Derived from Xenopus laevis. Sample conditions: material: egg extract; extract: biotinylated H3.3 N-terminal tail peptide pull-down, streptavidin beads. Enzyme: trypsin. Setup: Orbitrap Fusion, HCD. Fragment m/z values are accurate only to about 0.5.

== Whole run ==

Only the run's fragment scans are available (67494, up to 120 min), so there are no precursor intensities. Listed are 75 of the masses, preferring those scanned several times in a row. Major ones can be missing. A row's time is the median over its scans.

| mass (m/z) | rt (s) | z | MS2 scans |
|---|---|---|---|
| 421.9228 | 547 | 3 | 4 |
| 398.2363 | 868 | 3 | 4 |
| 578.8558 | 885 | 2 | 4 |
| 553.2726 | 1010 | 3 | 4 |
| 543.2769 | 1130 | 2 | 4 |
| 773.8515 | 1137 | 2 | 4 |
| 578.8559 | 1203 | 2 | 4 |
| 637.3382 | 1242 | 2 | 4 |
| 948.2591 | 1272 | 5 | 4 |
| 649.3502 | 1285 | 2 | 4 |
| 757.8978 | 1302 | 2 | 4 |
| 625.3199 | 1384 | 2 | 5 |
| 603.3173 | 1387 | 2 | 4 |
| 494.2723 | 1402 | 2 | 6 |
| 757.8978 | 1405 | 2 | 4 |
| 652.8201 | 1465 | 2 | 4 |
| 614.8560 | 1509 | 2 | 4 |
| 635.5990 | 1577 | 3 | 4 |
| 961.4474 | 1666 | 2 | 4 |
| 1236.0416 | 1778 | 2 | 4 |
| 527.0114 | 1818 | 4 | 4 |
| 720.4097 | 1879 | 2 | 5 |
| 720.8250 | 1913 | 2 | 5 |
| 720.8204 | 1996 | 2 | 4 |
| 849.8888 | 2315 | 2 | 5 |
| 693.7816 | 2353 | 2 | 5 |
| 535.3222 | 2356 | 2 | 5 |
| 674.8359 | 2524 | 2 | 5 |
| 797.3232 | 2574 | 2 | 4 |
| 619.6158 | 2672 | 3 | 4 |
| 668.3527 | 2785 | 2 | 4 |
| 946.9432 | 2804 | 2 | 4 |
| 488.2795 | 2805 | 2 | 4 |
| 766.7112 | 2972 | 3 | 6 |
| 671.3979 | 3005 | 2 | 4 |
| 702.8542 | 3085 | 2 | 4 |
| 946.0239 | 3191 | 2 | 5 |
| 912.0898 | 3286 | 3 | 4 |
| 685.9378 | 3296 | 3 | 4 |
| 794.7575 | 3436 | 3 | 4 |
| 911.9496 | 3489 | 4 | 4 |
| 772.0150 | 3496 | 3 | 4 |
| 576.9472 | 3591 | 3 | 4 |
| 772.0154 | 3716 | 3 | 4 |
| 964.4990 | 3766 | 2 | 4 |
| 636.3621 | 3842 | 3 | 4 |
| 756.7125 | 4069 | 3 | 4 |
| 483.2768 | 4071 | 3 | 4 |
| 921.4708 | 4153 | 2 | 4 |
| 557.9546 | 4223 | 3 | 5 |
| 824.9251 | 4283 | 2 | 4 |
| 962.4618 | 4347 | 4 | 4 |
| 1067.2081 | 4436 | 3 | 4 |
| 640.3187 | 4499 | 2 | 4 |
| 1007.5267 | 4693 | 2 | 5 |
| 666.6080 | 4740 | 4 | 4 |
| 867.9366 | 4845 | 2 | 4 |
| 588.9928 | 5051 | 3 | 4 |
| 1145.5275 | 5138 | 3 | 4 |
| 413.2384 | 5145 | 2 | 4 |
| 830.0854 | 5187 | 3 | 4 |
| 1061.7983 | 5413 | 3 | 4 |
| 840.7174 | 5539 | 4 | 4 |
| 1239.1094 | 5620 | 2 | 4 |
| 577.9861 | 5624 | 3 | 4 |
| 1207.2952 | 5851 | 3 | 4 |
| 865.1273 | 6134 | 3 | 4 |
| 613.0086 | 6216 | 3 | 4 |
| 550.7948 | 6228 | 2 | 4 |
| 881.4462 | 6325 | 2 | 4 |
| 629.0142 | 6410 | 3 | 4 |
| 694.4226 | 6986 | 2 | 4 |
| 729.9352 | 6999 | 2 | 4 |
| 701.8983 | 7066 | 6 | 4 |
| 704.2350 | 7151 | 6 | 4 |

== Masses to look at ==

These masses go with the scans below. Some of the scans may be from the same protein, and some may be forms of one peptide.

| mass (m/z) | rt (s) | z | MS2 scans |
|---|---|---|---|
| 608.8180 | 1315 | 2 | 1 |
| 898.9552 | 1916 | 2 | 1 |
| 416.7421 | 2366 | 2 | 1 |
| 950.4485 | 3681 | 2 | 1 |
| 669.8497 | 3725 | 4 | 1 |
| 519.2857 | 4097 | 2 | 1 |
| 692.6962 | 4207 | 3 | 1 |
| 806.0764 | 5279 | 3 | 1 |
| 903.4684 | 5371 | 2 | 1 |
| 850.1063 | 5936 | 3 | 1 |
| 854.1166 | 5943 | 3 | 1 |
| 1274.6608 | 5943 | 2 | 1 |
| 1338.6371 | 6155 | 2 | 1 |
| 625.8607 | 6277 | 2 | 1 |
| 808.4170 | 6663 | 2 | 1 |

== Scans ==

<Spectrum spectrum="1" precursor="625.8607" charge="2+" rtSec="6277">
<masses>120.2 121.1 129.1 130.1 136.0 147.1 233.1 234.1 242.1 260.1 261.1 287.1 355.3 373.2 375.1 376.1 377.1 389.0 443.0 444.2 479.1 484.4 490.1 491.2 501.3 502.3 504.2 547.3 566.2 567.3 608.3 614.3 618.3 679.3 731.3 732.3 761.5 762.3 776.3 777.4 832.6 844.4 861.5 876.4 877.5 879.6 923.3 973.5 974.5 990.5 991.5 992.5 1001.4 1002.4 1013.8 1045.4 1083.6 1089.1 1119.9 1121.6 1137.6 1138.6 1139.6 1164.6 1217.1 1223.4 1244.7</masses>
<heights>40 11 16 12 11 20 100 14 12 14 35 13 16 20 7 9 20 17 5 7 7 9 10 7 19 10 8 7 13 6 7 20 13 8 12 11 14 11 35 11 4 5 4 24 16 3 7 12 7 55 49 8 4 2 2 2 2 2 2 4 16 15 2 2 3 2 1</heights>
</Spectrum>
Labelled peaks:
| m/z | ion |
|---|---|
| 147.1 | y1 +K |
| 260.1 | y2 +L |
| 373.2 | y3 +L |
| 501.3 | y4 +Q |
| 614.3 | y5 +L |
| 761.5 | y6 +F |
| 876.4 | y7 +D |
| 990.5 | y8 +N |
| 1137.6 | y9 +F |
| 261.1 | b2 +LF |
| 375.1 | b3 +N |
| 490.1 | b4 +D |
| 129.1 | y1-H2O |
| 242.1 | y2-H2O |
| 355.3 | y3-H2O |
| 484.4 | y4-NH3 |
| 861.5 | b7-NH3 |
| 233.1 | a2 |
| 973.5 | b8-H2O or y8-NH3 |
| 120.2 | immonium F |
| 877.5 | y7 isotope |
First choice: LFNDFLQLLK
P(correct): 0.99
From: X-ray repair cross-complementing protein 5 (xrcc5.L, Q6DDS9)

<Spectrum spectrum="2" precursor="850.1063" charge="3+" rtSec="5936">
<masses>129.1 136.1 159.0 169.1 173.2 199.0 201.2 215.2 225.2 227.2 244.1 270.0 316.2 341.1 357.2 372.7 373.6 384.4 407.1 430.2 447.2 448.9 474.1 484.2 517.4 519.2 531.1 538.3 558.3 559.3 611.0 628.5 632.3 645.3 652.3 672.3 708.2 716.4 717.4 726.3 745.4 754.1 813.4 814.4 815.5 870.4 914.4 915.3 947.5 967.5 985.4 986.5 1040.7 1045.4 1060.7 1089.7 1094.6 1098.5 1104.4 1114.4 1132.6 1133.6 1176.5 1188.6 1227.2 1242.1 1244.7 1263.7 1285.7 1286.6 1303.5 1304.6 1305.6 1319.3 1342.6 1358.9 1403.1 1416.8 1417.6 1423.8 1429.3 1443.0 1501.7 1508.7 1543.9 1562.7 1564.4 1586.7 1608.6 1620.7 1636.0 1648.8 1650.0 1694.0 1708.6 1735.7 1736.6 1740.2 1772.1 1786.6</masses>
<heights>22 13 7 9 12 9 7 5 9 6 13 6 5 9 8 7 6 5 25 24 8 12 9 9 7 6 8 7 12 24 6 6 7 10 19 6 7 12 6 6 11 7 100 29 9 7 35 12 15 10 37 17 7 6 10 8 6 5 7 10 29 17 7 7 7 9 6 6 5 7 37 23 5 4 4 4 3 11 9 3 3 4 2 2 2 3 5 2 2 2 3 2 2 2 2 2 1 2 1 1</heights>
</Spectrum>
Labelled peaks:
| m/z | ion |
|---|---|
| 430.2 | y4 |
| 558.3 | y5 +Q |
| 645.3 | y6 +S |
| 716.4 | y7 +A |
| 813.4 | y8 +P |
| 407.1 | y8 2+ |
| 914.4 | y9 +T |
| 985.4 | y10 +A |
| 1132.6 | y11 +F |
| 129.1 | b2 2+ +KQ |
| 519.2 | b4 +FD |
| 632.3 | b5 +L |
| 745.4 | b6 +L |
| 947.5 | b8 +SD |
| 474.1 | b8 2+ |
| 531.1 | b9 2+ +L |
| 559.3 | b10 2+ +G |
| 1188.6 | b11 +A |
| 1303.5 | b12 +D |
| 652.3 | b12 2+ |
| 1416.8 | b13 +I |
| 967.5 | y10-H2O |
| 1114.4 | y11-H2O |
| 1342.6 | y13-H2O |
| 1286.6 | b12-NH3 |
| 915.3 | y9 isotope |
| 986.5 | y10 isotope |
| 1133.6 | y11 isotope |
| 1304.6 | b12 isotope |
| 1417.6 | b13 isotope |
First choice: KQFDLLSDLGADIFATPASQPSAR
P(correct): 0.99
From: Arf-GAP domain and FG repeat-containing protein 1 isoform X3 (agfg1.L, A0A8J0VDJ3)

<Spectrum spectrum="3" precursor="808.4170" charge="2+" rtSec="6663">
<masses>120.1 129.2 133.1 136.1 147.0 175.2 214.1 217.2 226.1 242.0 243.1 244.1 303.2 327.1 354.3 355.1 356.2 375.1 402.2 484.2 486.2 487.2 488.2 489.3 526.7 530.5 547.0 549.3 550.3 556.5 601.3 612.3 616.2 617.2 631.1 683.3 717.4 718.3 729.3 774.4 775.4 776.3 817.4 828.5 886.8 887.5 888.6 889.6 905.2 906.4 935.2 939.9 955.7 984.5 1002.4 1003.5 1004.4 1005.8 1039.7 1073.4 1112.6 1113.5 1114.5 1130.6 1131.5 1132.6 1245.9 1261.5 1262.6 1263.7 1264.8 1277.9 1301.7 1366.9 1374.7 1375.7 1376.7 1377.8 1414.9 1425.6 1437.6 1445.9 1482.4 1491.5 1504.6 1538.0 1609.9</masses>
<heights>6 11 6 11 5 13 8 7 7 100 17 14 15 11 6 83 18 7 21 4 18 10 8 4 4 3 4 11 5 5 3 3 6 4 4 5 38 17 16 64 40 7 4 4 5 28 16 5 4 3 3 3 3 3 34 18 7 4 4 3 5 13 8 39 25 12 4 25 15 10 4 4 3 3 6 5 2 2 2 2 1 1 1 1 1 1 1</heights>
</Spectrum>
Labelled peaks:
| m/z | ion |
|---|---|
| 175.2 | y1 +R |
| 303.2 | y2 +Q |
| 402.2 | y3 +V |
| 549.3 | y4 +F |
| 717.4 | y6 +PA |
| 774.4 | y7 +G |
| 887.5 | y8 +L |
| 1002.4 | y9 +D |
| 1130.6 | y10 +Q |
| 1261.5 | y11 +M |
| 1374.7 | y12 +L |
| 242.0 | b2 +(ac)-AQ |
| 355.1 | b3 +L |
| 486.2 | b4 +M |
| 729.3 | b6 +QD |
| 984.5 | y9-H2O |
| 1112.6 | y10-H2O |
| 1113.5 | y10-NH3 |
| 214.1 | a2 |
| 327.1 | a3 |
| 120.1 | immonium F |
| 356.2 | b3 isotope |
| 550.3 | y4 isotope |
| 718.3 | y6 isotope |
| 775.4 | y7 isotope |
| 888.6 | y8 isotope |
| 1003.5 | y9 isotope |
| 1114.5 | y10-NH3 isotope |
| 1131.5 | y10 isotope |
| 1262.6 | y11 isotope |
| 1375.7 | y12 isotope |
First choice: (ac)-AQLMQDLGPAFVQR
P(correct): 0.99
From: Pyruvate kinase (pklr.S, A0A1L8F5D2)

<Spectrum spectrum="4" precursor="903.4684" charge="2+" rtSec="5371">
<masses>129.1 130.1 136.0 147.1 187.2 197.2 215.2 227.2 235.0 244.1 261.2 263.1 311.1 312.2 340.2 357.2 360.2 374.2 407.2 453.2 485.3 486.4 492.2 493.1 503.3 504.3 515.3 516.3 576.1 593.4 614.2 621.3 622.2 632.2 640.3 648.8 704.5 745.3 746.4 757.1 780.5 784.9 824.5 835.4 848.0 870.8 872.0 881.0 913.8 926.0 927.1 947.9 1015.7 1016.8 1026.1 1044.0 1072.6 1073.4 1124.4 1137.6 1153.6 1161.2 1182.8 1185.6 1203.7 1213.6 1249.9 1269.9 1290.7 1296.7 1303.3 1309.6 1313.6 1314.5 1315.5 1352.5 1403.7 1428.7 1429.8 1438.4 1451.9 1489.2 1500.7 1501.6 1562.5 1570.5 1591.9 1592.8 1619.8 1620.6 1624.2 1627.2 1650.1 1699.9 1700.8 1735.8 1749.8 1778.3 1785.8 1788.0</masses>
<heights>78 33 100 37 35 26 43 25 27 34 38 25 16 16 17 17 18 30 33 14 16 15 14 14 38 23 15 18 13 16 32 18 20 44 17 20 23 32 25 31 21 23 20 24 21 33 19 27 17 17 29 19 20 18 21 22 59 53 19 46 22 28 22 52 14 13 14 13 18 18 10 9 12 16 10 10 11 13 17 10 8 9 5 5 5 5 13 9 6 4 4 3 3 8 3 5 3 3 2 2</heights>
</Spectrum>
Labelled peaks:
| m/z | ion |
|---|---|
| 147.1 | y1 +K |
| 261.2 | y2 +N |
| 374.2 | y3 +L |
| 503.3 | y4 +E |
| 632.2 | y5 +E |
| 745.3 | y6 +I |
| 1072.6 | y9 +NNV |
| 1185.6 | y10 +I |
| 1313.6 | y11 +Q |
| 1428.7 | y12 +D |
| 1591.9 | y13 +Y |
| 215.2 | b2 +LT |
| 621.3 | b5 +YDQ |
| 129.1 | y1-H2O |
| 244.1 | y2-NH3 |
| 357.2 | y3-NH3 |
| 485.3 | y4-H2O |
| 197.2 | b2-H2O |
| 360.2 | b3-H2O |
| 187.2 | a2 |
| 593.4 | y10 2+ or a5 |
| 136.0 | immonium Y |
| 1592.8 | y13 isotope |
First choice: LTYDQINNVIEELNK
P(correct): 0.99
From: SKA complex subunit 1 (XELAEV_18008445mg, A0A974I631)

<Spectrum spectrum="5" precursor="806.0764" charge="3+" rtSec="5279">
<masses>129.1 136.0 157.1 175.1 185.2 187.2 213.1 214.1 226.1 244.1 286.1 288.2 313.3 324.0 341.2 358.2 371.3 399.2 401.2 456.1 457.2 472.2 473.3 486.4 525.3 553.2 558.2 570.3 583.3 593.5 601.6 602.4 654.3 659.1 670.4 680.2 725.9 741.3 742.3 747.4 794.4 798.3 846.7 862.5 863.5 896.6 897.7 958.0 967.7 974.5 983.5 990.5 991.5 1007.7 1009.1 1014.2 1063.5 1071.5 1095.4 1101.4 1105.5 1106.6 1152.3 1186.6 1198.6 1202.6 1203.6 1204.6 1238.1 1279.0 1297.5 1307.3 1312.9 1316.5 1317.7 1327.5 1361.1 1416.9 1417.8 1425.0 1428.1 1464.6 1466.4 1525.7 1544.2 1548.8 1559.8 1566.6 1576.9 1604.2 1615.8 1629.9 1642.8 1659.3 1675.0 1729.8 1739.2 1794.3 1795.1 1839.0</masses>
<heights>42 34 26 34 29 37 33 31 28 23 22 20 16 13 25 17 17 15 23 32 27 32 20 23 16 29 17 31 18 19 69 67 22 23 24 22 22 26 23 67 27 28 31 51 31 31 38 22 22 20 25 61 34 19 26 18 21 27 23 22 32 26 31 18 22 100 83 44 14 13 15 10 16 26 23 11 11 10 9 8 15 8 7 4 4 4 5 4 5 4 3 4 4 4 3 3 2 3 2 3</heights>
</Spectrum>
Labelled peaks:
| m/z | ion |
|---|---|
| 175.1 | y1 +R |
| 288.2 | y2 +L |
| 401.2 | y3 +L |
| 472.2 | y4 +A |
| 747.4 | y6 +FQ |
| 862.5 | y7 +D |
| 990.5 | y8 +Q |
| 1105.5 | y9 +D |
| 1202.6 | y10 +P |
| 1316.5 | y11 +N |
| 659.1 | y11 2+ |
| 1559.8 | y14 +GSV |
| 1152.3 | y22 2+ |
| 185.2 | b2 +LA |
| 570.3 | b6 |
| 583.3 | y5-NH3 |
| 654.3 | b7-NH3 |
| 741.3 | b8-NH3 |
| 157.1 | a2 or y1-H2O |
| 553.2 | b6-NH3 or y9 2+ |
| 863.5 | y7 isotope |
| 991.5 | y8 isotope |
| 1106.6 | y9 isotope |
| 1203.6 | y10 isotope |
| 1317.7 | y11 isotope |
First choice: LADGNVTSVGSVNPDQDFQALLR
P(correct): 0.99
From: X-ray repair cross-complementing protein 5 (xrcc5.L, Q6DDS9)

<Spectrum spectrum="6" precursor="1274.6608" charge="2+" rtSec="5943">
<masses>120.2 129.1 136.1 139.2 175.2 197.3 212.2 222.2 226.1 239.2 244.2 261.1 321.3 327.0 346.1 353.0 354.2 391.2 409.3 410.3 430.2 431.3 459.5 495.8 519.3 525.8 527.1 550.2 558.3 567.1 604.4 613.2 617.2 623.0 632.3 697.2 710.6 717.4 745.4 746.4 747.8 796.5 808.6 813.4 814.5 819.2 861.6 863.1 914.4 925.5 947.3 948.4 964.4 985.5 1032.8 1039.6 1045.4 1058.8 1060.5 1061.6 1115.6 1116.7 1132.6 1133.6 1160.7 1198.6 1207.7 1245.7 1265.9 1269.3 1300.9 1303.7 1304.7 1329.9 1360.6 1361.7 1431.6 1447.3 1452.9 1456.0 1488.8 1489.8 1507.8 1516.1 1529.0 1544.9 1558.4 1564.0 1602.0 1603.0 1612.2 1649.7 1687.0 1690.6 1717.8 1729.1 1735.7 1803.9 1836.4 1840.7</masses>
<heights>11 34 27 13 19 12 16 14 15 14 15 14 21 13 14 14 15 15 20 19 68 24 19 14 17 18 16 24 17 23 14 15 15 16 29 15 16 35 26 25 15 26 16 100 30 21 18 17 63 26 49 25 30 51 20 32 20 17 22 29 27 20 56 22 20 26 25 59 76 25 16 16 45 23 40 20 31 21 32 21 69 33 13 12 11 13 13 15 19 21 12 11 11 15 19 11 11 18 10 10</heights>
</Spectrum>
Same neutral mass as scan 2, in a different charge state and at about the same time. Recurring here: that scan's b8, b12, y4, y5, y8, y9, y10 and y11.
Labelled peaks:
| m/z | ion |
|---|---|
| 175.2 | y1 +R |
| 430.2 | y4 +PSA |
| 558.3 | y5 +Q |
| 813.4 | y8 +PAS |
| 914.4 | y9 +T |
| 985.5 | y10 +A |
| 1132.6 | y11 +F |
| 1245.7 | y12 +I |
| 1360.6 | y13 +D |
| 1431.6 | y14 +A |
| 1488.8 | y15 +G |
| 1803.9 | y18 +SDL |
| 519.3 | b4 |
| 632.3 | b5 +L |
| 745.4 | b6 +L |
| 947.3 | b8 +SD |
| 1060.5 | b9 +L |
| 1303.7 | b12 +GAD |
| 1735.7 | b16 |
| 239.2 | b2-H2O |
| 1717.8 | b16-H2O |
| 717.4 | a6 |
| 1265.9 | precursor-H2O 2+ |
| 431.3 | y4 isotope |
| 814.5 | y8 isotope |
| 948.4 | b8 isotope |
| 1133.6 | y11 isotope |
| 1361.7 | y13 isotope |
| 1489.8 | y15 isotope |
First choice: KQFDLLSDLGADIFATPASQPSAR
P(correct): 0.99
From: Arf-GAP domain and FG repeat-containing protein 1 isoform X3 (agfg1.L, A0A8J0VDJ3)

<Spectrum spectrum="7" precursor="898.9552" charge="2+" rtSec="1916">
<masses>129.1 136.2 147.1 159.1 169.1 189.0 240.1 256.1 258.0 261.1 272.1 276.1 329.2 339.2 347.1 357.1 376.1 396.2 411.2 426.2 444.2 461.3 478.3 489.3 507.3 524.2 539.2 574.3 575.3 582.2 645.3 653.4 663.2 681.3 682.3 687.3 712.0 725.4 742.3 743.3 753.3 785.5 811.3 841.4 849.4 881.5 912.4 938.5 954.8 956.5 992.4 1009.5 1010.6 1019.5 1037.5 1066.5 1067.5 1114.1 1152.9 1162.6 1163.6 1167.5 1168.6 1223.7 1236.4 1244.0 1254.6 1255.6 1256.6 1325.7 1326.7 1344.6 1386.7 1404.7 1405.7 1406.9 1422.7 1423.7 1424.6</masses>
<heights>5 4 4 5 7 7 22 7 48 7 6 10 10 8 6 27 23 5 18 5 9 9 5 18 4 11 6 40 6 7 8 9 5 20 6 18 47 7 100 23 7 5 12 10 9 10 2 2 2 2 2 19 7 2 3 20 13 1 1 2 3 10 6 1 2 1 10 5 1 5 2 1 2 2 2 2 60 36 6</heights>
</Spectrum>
Labelled peaks:
| m/z | ion |
|---|---|
| 147.1 | y1 +K |
| 261.1 | y2 +N |
| 376.1 | y3 +D |
| 574.3 | y5 +PT |
| 645.3 | y6 +A |
| 742.3 | y7 +P |
| 841.4 | y8 +V |
| 912.4 | y9 +A |
| 1009.5 | y10 +P |
| 1066.5 | y11 +G |
| 1167.5 | y12 +T |
| 1254.6 | y13 +S |
| 1325.7 | y14 +A |
| 663.2 | y14 2+ |
| 1422.7 | y15 +P |
| 712.0 | y15 2+ |
| 189.0 | b2 +ST |
| 276.1 | b3 +S |
| 956.5 | b11 |
| 1223.7 | b14 +VPA |
| 129.1 | y1-H2O |
| 725.4 | y7-NH3 |
| 1404.7 | y15-H2O |
| 258.0 | b3-H2O |
| 357.1 | b4-H2O |
| 1037.5 | b12-H2O |
| 347.1 | a4 |
| 444.2 | a5 |
| 575.3 | y5 isotope |
| 743.3 | y7 isotope |
| 1010.6 | y10 isotope |
| 1067.5 | y11 isotope |
| 1168.6 | y12 isotope |
| 1255.6 | y13 isotope |
| 1326.7 | y14 isotope |
| 1423.7 | y15 isotope |
First choice: STSVPASTGPAVPAPTDNK
P(correct): 0.99
From: Arf-GAP domain and FG repeat-containing protein 1 isoform X3 (agfg1.L, A0A8J0VDJ3)

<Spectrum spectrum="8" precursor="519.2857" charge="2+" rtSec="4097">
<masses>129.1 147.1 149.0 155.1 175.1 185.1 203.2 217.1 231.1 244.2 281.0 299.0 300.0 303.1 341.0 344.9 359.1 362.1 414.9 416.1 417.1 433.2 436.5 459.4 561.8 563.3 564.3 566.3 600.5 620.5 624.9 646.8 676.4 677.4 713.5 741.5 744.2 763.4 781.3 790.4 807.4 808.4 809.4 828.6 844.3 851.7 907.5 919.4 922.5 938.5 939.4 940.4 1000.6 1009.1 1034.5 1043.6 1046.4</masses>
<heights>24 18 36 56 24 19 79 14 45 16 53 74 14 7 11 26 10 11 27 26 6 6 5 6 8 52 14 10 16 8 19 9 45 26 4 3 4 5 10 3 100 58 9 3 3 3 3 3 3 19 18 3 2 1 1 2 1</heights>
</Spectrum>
Labelled peaks:
| m/z | ion |
|---|---|
| 175.1 | y1 +R |
| 303.1 | y2 +Q |
| 563.3 | y4 +FL |
| 676.4 | y5 +L |
| 807.4 | y6 +M |
| 938.5 | y7 +M |
| 231.1 | b2 +VM |
| 362.1 | b3 +M |
| 790.4 | y6-NH3 |
| 203.2 | a2 |
| 564.3 | y4 isotope |
| 677.4 | y5 isotope |
| 808.4 | y6 isotope |
First choice: VMMLFLQR
P(correct): 0.99
From: X-ray repair cross-complementing protein 5 (xrcc5.L, Q6DDS9)

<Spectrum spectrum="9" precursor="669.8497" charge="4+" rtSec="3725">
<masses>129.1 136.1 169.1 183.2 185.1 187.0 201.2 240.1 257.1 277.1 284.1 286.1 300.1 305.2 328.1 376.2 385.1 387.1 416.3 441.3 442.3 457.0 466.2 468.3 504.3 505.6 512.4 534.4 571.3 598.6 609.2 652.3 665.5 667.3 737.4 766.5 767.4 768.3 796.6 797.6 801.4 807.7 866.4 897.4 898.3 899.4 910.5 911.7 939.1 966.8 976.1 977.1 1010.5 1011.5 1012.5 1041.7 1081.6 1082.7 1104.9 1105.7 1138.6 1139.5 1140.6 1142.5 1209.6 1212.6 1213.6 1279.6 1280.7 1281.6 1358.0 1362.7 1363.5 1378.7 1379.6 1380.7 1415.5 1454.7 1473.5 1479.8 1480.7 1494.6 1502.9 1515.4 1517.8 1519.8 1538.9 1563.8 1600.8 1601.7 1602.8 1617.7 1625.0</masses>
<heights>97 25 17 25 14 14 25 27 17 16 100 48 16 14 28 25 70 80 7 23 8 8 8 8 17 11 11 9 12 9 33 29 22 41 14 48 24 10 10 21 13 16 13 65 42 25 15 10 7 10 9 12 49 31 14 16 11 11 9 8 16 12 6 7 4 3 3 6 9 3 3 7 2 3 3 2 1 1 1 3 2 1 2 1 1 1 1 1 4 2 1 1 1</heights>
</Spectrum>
Labelled peaks:
| m/z | ion |
|---|---|
| 441.3 | y3 +YMK |
| 512.4 | y4 +A |
| 609.2 | y5 +P |
| 305.2 | y5 2+ |
| 866.4 | y8 +GTV |
| 1142.5 | y10 +EF |
| 1279.6 | y11 +H |
| 1378.7 | y12 +V |
| 1479.8 | y13 +T |
| 1104.9 | y19 2+ |
| 737.4 | y19 3+ |
| 468.3 | b4 |
| 129.1 | y1-H2O |
| 240.1 | b2-H2O |
| 1280.7 | b11-H2O |
| 1379.6 | b12-H2O |
| 897.4 | b15-H2O 2+ or b15-NH3 2+ |
| 665.5 | precursor-H2O 4+ |
| 136.1 | immonium Y |
| 442.3 | y3 isotope |
| 1281.6 | b11-H2O isotope |
| 1380.7 | b12-H2O isotope |
| 1480.7 | y13 isotope |
First choice: EKPIKEMDLITVHEFGTVPAYMK
P(correct): 0.98
From: SKA complex subunit 1 (XELAEV_18008445mg, A0A974I631)

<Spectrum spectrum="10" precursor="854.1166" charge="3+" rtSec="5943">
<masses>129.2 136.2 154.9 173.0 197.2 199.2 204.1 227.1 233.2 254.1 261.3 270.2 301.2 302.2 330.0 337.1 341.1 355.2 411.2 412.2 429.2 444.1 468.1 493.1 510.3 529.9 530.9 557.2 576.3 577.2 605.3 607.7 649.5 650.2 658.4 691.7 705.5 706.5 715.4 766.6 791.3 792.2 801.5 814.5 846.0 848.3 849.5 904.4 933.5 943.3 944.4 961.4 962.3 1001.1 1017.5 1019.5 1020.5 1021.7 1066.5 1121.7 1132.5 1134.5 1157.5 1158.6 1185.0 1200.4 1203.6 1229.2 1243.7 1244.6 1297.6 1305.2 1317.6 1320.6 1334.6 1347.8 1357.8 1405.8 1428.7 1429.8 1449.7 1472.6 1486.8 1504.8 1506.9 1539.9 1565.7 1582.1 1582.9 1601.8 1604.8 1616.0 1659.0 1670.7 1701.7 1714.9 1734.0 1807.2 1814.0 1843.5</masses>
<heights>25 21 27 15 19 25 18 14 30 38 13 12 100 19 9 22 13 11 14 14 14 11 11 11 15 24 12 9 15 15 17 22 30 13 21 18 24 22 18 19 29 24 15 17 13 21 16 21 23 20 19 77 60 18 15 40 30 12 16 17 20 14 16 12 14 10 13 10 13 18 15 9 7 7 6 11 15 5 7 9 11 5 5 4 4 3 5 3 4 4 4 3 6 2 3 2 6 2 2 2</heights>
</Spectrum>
Labelled peaks:
| m/z | ion |
|---|---|
| 204.1 | y2 +GK |
| 301.2 | y3 +P |
| 429.2 | y4 +Q |
| 576.3 | y5 +F |
| 705.5 | y6 +E |
| 1019.5 | y9 +SNL |
| 1132.5 | y10 +I |
| 848.3 | b9 |
| 961.4 | b10 +L |
| 529.9 | b11 2+ +P |
| 1157.5 | b12 +V |
| 607.7 | b13 2+ +G |
| 658.4 | b14 2+ +T |
| 1428.7 | b15 +L |
| 1066.5 | b21 2+ |
| 129.2 | y1-H2O |
| 411.2 | y4-H2O |
| 1582.9 | y15-NH3 |
| 355.2 | b4-H2O |
| 649.5 | b14-H2O 2+ |
| 510.3 | y9 2+ or b5 |
| 962.3 | b10 isotope |
| 1020.5 | y9 isotope |
| 1158.6 | b12 isotope |
First choice: EGDAHPLGALPVGTLISNLEFQPGK
P(correct): 0.99
From: Large ribosomal subunit protein uL2m (mrpl2.L, Q66IU2)

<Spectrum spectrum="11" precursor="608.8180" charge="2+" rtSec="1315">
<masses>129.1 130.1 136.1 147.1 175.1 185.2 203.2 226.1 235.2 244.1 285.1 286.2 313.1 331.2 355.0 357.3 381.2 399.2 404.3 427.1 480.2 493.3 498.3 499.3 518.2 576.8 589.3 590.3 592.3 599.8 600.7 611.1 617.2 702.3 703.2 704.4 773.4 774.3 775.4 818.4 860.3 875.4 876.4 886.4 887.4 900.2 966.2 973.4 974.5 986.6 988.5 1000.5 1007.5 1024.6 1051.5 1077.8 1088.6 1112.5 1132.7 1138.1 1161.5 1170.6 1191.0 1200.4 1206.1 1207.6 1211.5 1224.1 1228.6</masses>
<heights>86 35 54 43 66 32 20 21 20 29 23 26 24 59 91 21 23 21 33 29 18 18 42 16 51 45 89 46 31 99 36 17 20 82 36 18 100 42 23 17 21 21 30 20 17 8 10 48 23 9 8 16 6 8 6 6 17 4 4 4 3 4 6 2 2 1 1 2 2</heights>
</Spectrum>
Labelled peaks:
| m/z | ion |
|---|---|
| 175.1 | y1 +R |
| 518.2 | y4 +SQQ |
| 589.3 | y5 +A |
| 702.3 | y6 +L |
| 773.4 | y7 +A |
| 886.4 | y8 +L |
| 973.4 | y9 +S |
| 1088.6 | y10 +D |
| 244.1 | b2 +QD |
| 331.2 | b3 +S |
| 285.1 | y2-H2O |
| 226.1 | b2-H2O |
| 313.1 | b3-H2O |
| 427.1 | b4-NH3 |
| 1024.6 | b10-H2O |
| 286.2 | y2-NH3 or y5-H2O 2+ |
| 599.8 | precursor-H2O 2+ |
| 590.3 | y5 isotope |
| 703.2 | y6 isotope |
| 774.3 | y7 isotope |
| 974.5 | y9 isotope |
First choice: QDSLALASQQR
P(correct): 0.99
From: 3-ketoacyl-CoA thiolase, peroxisomal (acaa1.L, Q7SYR2)

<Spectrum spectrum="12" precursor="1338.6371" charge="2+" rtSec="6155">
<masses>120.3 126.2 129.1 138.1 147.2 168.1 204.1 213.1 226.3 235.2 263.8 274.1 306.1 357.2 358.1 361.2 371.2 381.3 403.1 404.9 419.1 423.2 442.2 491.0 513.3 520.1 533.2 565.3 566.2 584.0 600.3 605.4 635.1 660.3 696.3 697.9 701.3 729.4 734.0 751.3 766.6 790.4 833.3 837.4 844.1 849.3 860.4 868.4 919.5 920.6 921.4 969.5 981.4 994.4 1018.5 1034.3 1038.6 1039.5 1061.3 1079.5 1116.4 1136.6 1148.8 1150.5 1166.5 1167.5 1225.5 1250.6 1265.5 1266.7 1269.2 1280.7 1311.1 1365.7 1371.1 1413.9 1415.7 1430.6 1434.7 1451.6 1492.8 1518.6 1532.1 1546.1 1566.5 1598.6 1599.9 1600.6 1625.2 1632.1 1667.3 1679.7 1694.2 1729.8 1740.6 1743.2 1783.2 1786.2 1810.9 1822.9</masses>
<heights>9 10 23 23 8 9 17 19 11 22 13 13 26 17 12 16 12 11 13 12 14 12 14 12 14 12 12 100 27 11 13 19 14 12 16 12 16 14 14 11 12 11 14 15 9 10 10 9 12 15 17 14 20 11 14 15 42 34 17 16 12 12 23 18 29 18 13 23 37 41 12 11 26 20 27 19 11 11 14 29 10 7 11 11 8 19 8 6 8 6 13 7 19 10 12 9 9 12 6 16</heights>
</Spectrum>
Labelled peaks:
| m/z | ion |
|---|---|
| 147.2 | y1 +K |
| 381.3 | y3 +SF |
| 565.3 | y5 +PS |
| 837.4 | y8 +SGQ |
| 981.4 | y10 +GS |
| 1038.6 | y11 +G |
| 1166.5 | y12 +Q |
| 1265.5 | y13 +V |
| 1451.6 | y15 +SV |
| 1729.8 | y17 +MF |
| 235.2 | b2 +YA |
| 306.1 | b3 +A |
| 419.1 | b4 +L |
| 833.3 | b8 |
| 1225.5 | b11 +NMF |
| 129.1 | y1-H2O |
| 1434.7 | y15-NH3 |
| 566.2 | y5 isotope |
| 1039.5 | y11 isotope |
| 1167.5 | y12 isotope |
First choice: YAALADLDNMFSVVQGGSSGQPSSFK
P(correct): 0.99
From: Arf-GAP domain and FG repeat-containing protein 1 isoform X3 (agfg1.L, A0A8J0VDJ3)

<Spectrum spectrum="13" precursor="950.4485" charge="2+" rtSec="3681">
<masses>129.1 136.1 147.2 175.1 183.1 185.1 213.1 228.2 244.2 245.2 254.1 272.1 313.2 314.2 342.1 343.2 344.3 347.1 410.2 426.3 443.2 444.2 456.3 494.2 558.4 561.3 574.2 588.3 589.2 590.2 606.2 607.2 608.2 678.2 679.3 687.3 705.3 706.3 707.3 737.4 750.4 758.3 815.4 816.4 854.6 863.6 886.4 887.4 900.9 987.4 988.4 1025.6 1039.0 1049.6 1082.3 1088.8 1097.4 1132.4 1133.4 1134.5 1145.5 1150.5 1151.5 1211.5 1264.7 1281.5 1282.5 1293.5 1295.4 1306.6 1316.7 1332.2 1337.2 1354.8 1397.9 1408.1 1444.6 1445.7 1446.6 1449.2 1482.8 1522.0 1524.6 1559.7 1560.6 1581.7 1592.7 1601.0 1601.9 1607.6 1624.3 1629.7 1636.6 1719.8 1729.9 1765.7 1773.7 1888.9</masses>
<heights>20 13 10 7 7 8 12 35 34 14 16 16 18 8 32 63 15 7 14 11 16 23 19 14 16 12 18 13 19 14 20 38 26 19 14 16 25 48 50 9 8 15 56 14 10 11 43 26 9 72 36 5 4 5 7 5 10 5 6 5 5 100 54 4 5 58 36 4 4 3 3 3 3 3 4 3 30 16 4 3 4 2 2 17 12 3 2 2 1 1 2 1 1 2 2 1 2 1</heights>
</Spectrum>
Labelled peaks:
| m/z | ion |
|---|---|
| 175.1 | y1 +R |
| 272.1 | y2 +P |
| 343.2 | y3 +A |
| 444.2 | y4 +T |
| 558.4 | y5 +N |
| 687.3 | y6 +E |
| 758.3 | y7 +A |
| 815.4 | y8 +G |
| 886.4 | y9 +A |
| 987.4 | y10 +T |
| 494.2 | y10 2+ |
| 1150.5 | y11 +Y |
| 1281.5 | y12 +M |
| 1444.6 | y13 +Y |
| 1559.7 | y14 +D |
| 1729.9 | y16 +GL |
| 228.2 | b3 +LGG |
| 456.3 | b5 +LD |
| 750.4 | b7 +YM |
| 254.1 | y2-H2O |
| 426.3 | y4-H2O |
| 1132.4 | y11-H2O |
| 313.2 | a4 |
| 136.1 | immonium Y |
| 816.4 | y8 isotope |
| 887.4 | y9 isotope |
| 988.4 | y10 isotope |
| 1151.5 | y11 isotope |
| 1282.5 | y12 isotope |
| 1445.7 | y13 isotope |
| 1560.6 | y14 isotope |
First choice: LGGLDYMYTAGAENTAPR
P(correct): 0.99
From: N-terminal kinase-like protein (scyl1, Q561M0)

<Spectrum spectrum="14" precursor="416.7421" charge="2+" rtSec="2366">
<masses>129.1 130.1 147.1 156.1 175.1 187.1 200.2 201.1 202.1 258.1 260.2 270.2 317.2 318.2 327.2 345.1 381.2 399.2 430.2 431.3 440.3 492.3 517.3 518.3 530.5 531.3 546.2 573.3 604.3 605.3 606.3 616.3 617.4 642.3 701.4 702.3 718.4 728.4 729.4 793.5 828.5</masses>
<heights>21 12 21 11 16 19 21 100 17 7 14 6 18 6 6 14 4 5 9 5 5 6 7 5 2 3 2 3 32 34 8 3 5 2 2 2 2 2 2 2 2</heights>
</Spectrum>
Labelled peaks:
| m/z | ion |
|---|---|
| 147.1 | y1 +K |
| 260.2 | y2 +L |
| 317.2 | y3 +G |
| 430.2 | y4 +I |
| 517.3 | y5 +S |
| 604.3 | y6 +S |
| 573.3 | b6 |
| 129.1 | y1-H2O |
| 201.1 | a2 |
First choice: DISSIGLK
P(correct): 0.90

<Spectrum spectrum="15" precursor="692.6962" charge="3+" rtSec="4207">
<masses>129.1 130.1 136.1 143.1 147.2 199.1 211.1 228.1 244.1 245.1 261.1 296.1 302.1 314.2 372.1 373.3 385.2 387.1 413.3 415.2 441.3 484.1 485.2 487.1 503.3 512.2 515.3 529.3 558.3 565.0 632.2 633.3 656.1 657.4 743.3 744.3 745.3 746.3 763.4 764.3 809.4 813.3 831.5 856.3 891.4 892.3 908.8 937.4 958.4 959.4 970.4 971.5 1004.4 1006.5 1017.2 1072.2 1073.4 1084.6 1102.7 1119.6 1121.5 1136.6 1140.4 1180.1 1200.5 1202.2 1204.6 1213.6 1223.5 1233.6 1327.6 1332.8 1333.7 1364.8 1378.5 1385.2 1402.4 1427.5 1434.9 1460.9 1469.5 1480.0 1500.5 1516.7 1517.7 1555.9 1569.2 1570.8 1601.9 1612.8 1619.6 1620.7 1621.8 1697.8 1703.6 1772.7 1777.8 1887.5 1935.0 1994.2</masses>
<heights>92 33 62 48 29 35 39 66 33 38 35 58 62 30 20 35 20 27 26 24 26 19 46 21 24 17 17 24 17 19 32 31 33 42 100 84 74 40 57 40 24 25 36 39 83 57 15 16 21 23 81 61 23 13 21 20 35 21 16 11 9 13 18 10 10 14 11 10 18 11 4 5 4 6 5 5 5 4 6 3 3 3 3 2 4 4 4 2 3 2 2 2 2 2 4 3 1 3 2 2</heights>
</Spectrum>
Against scan 4, the neutral mass is about 270.14 Da heavier. The peaks in common include scan 4's y1, y2 and y5. Moved by the same mass: that scan's b2 to 485.2 (b4 here), b5 to 891.4 (b7 here).
Labelled peaks:
| m/z | ion |
|---|---|
| 147.2 | y1 +K |
| 261.1 | y2 +N |
| 632.2 | y5 +EEL |
| 958.4 | y8 +NVI |
| 657.4 | y11 2+ +QIN |
| 485.2 | b4 |
| 763.4 | b6 +YD |
| 891.4 | b7 +Q |
| 1004.4 | b8 +I |
| 908.8 | b15 2+ |
| 129.1 | y1-H2O |
| 1555.9 | b13-H2O |
| 1204.6 | a10 |
| 136.1 | immonium Y |
| 892.3 | b7 isotope |
First choice: NRLTYDQINNVIEELNK
P(correct): 0.99
From: SKA complex subunit 1 (XELAEV_18008445mg, A0A974I631)

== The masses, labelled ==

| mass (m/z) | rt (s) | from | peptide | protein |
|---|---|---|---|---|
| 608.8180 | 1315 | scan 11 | QDSLALASQQR | acaa1.L |
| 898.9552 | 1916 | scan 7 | STSVPASTGPAVPAPTDNK | agfg1.L |
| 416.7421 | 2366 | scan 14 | DISSIGLK | - |
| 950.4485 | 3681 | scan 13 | LGGLDYMYTAGAENTAPR | scyl1 |
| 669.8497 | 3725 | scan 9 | EKPIKEMDLITVHEFGTVPAYMK | SKA complex subunit 1 (A0A974I631) |
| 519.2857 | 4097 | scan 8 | VMMLFLQR | xrcc5.L |
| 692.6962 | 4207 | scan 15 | NRLTYDQINNVIEELNK | SKA complex subunit 1 (A0A974I631) |
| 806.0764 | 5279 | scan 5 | LADGNVTSVGSVNPDQDFQALLR | xrcc5.L |
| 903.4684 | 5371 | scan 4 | LTYDQINNVIEELNK | SKA complex subunit 1 (A0A974I631) |
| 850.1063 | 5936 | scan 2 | KQFDLLSDLGADIFATPASQPSAR | agfg1.L |
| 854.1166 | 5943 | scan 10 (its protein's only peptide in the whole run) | EGDAHPLGALPVGTLISNLEFQPGK | mrpl2.L (rests on one peptide) |
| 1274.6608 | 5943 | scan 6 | KQFDLLSDLGADIFATPASQPSAR | agfg1.L |
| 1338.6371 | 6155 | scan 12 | YAALADLDNMFSVVQGGSSGQPSSFK | agfg1.L |
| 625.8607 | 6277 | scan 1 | LFNDFLQLLK | xrcc5.L |
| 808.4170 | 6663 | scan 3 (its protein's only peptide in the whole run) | (ac)-AQLMQDLGPAFVQR | pklr.S (rests on one peptide) |

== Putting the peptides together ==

- Scans 1, 5 and 8: 3 peptides of X-ray repair cross-complementing protein 5 (xrcc5.L, Q6DDS9). These scans cover residues 36-43, 576-598 and 649-658 of its 726 residues.
- Scans 2, 6, 7 and 12: 3 peptides of Arf-GAP domain and FG repeat-containing protein 1 isoform X3 (agfg1.L, A0A8J0VDJ3). These scans cover residues 197-220 and 283-327 of its 514 residues.
- Scans 4, 9 and 15: 3 peptides of SKA complex subunit 1 (XELAEV_18008445mg, A0A974I631). These scans cover residues 132-171 of its 303 residues.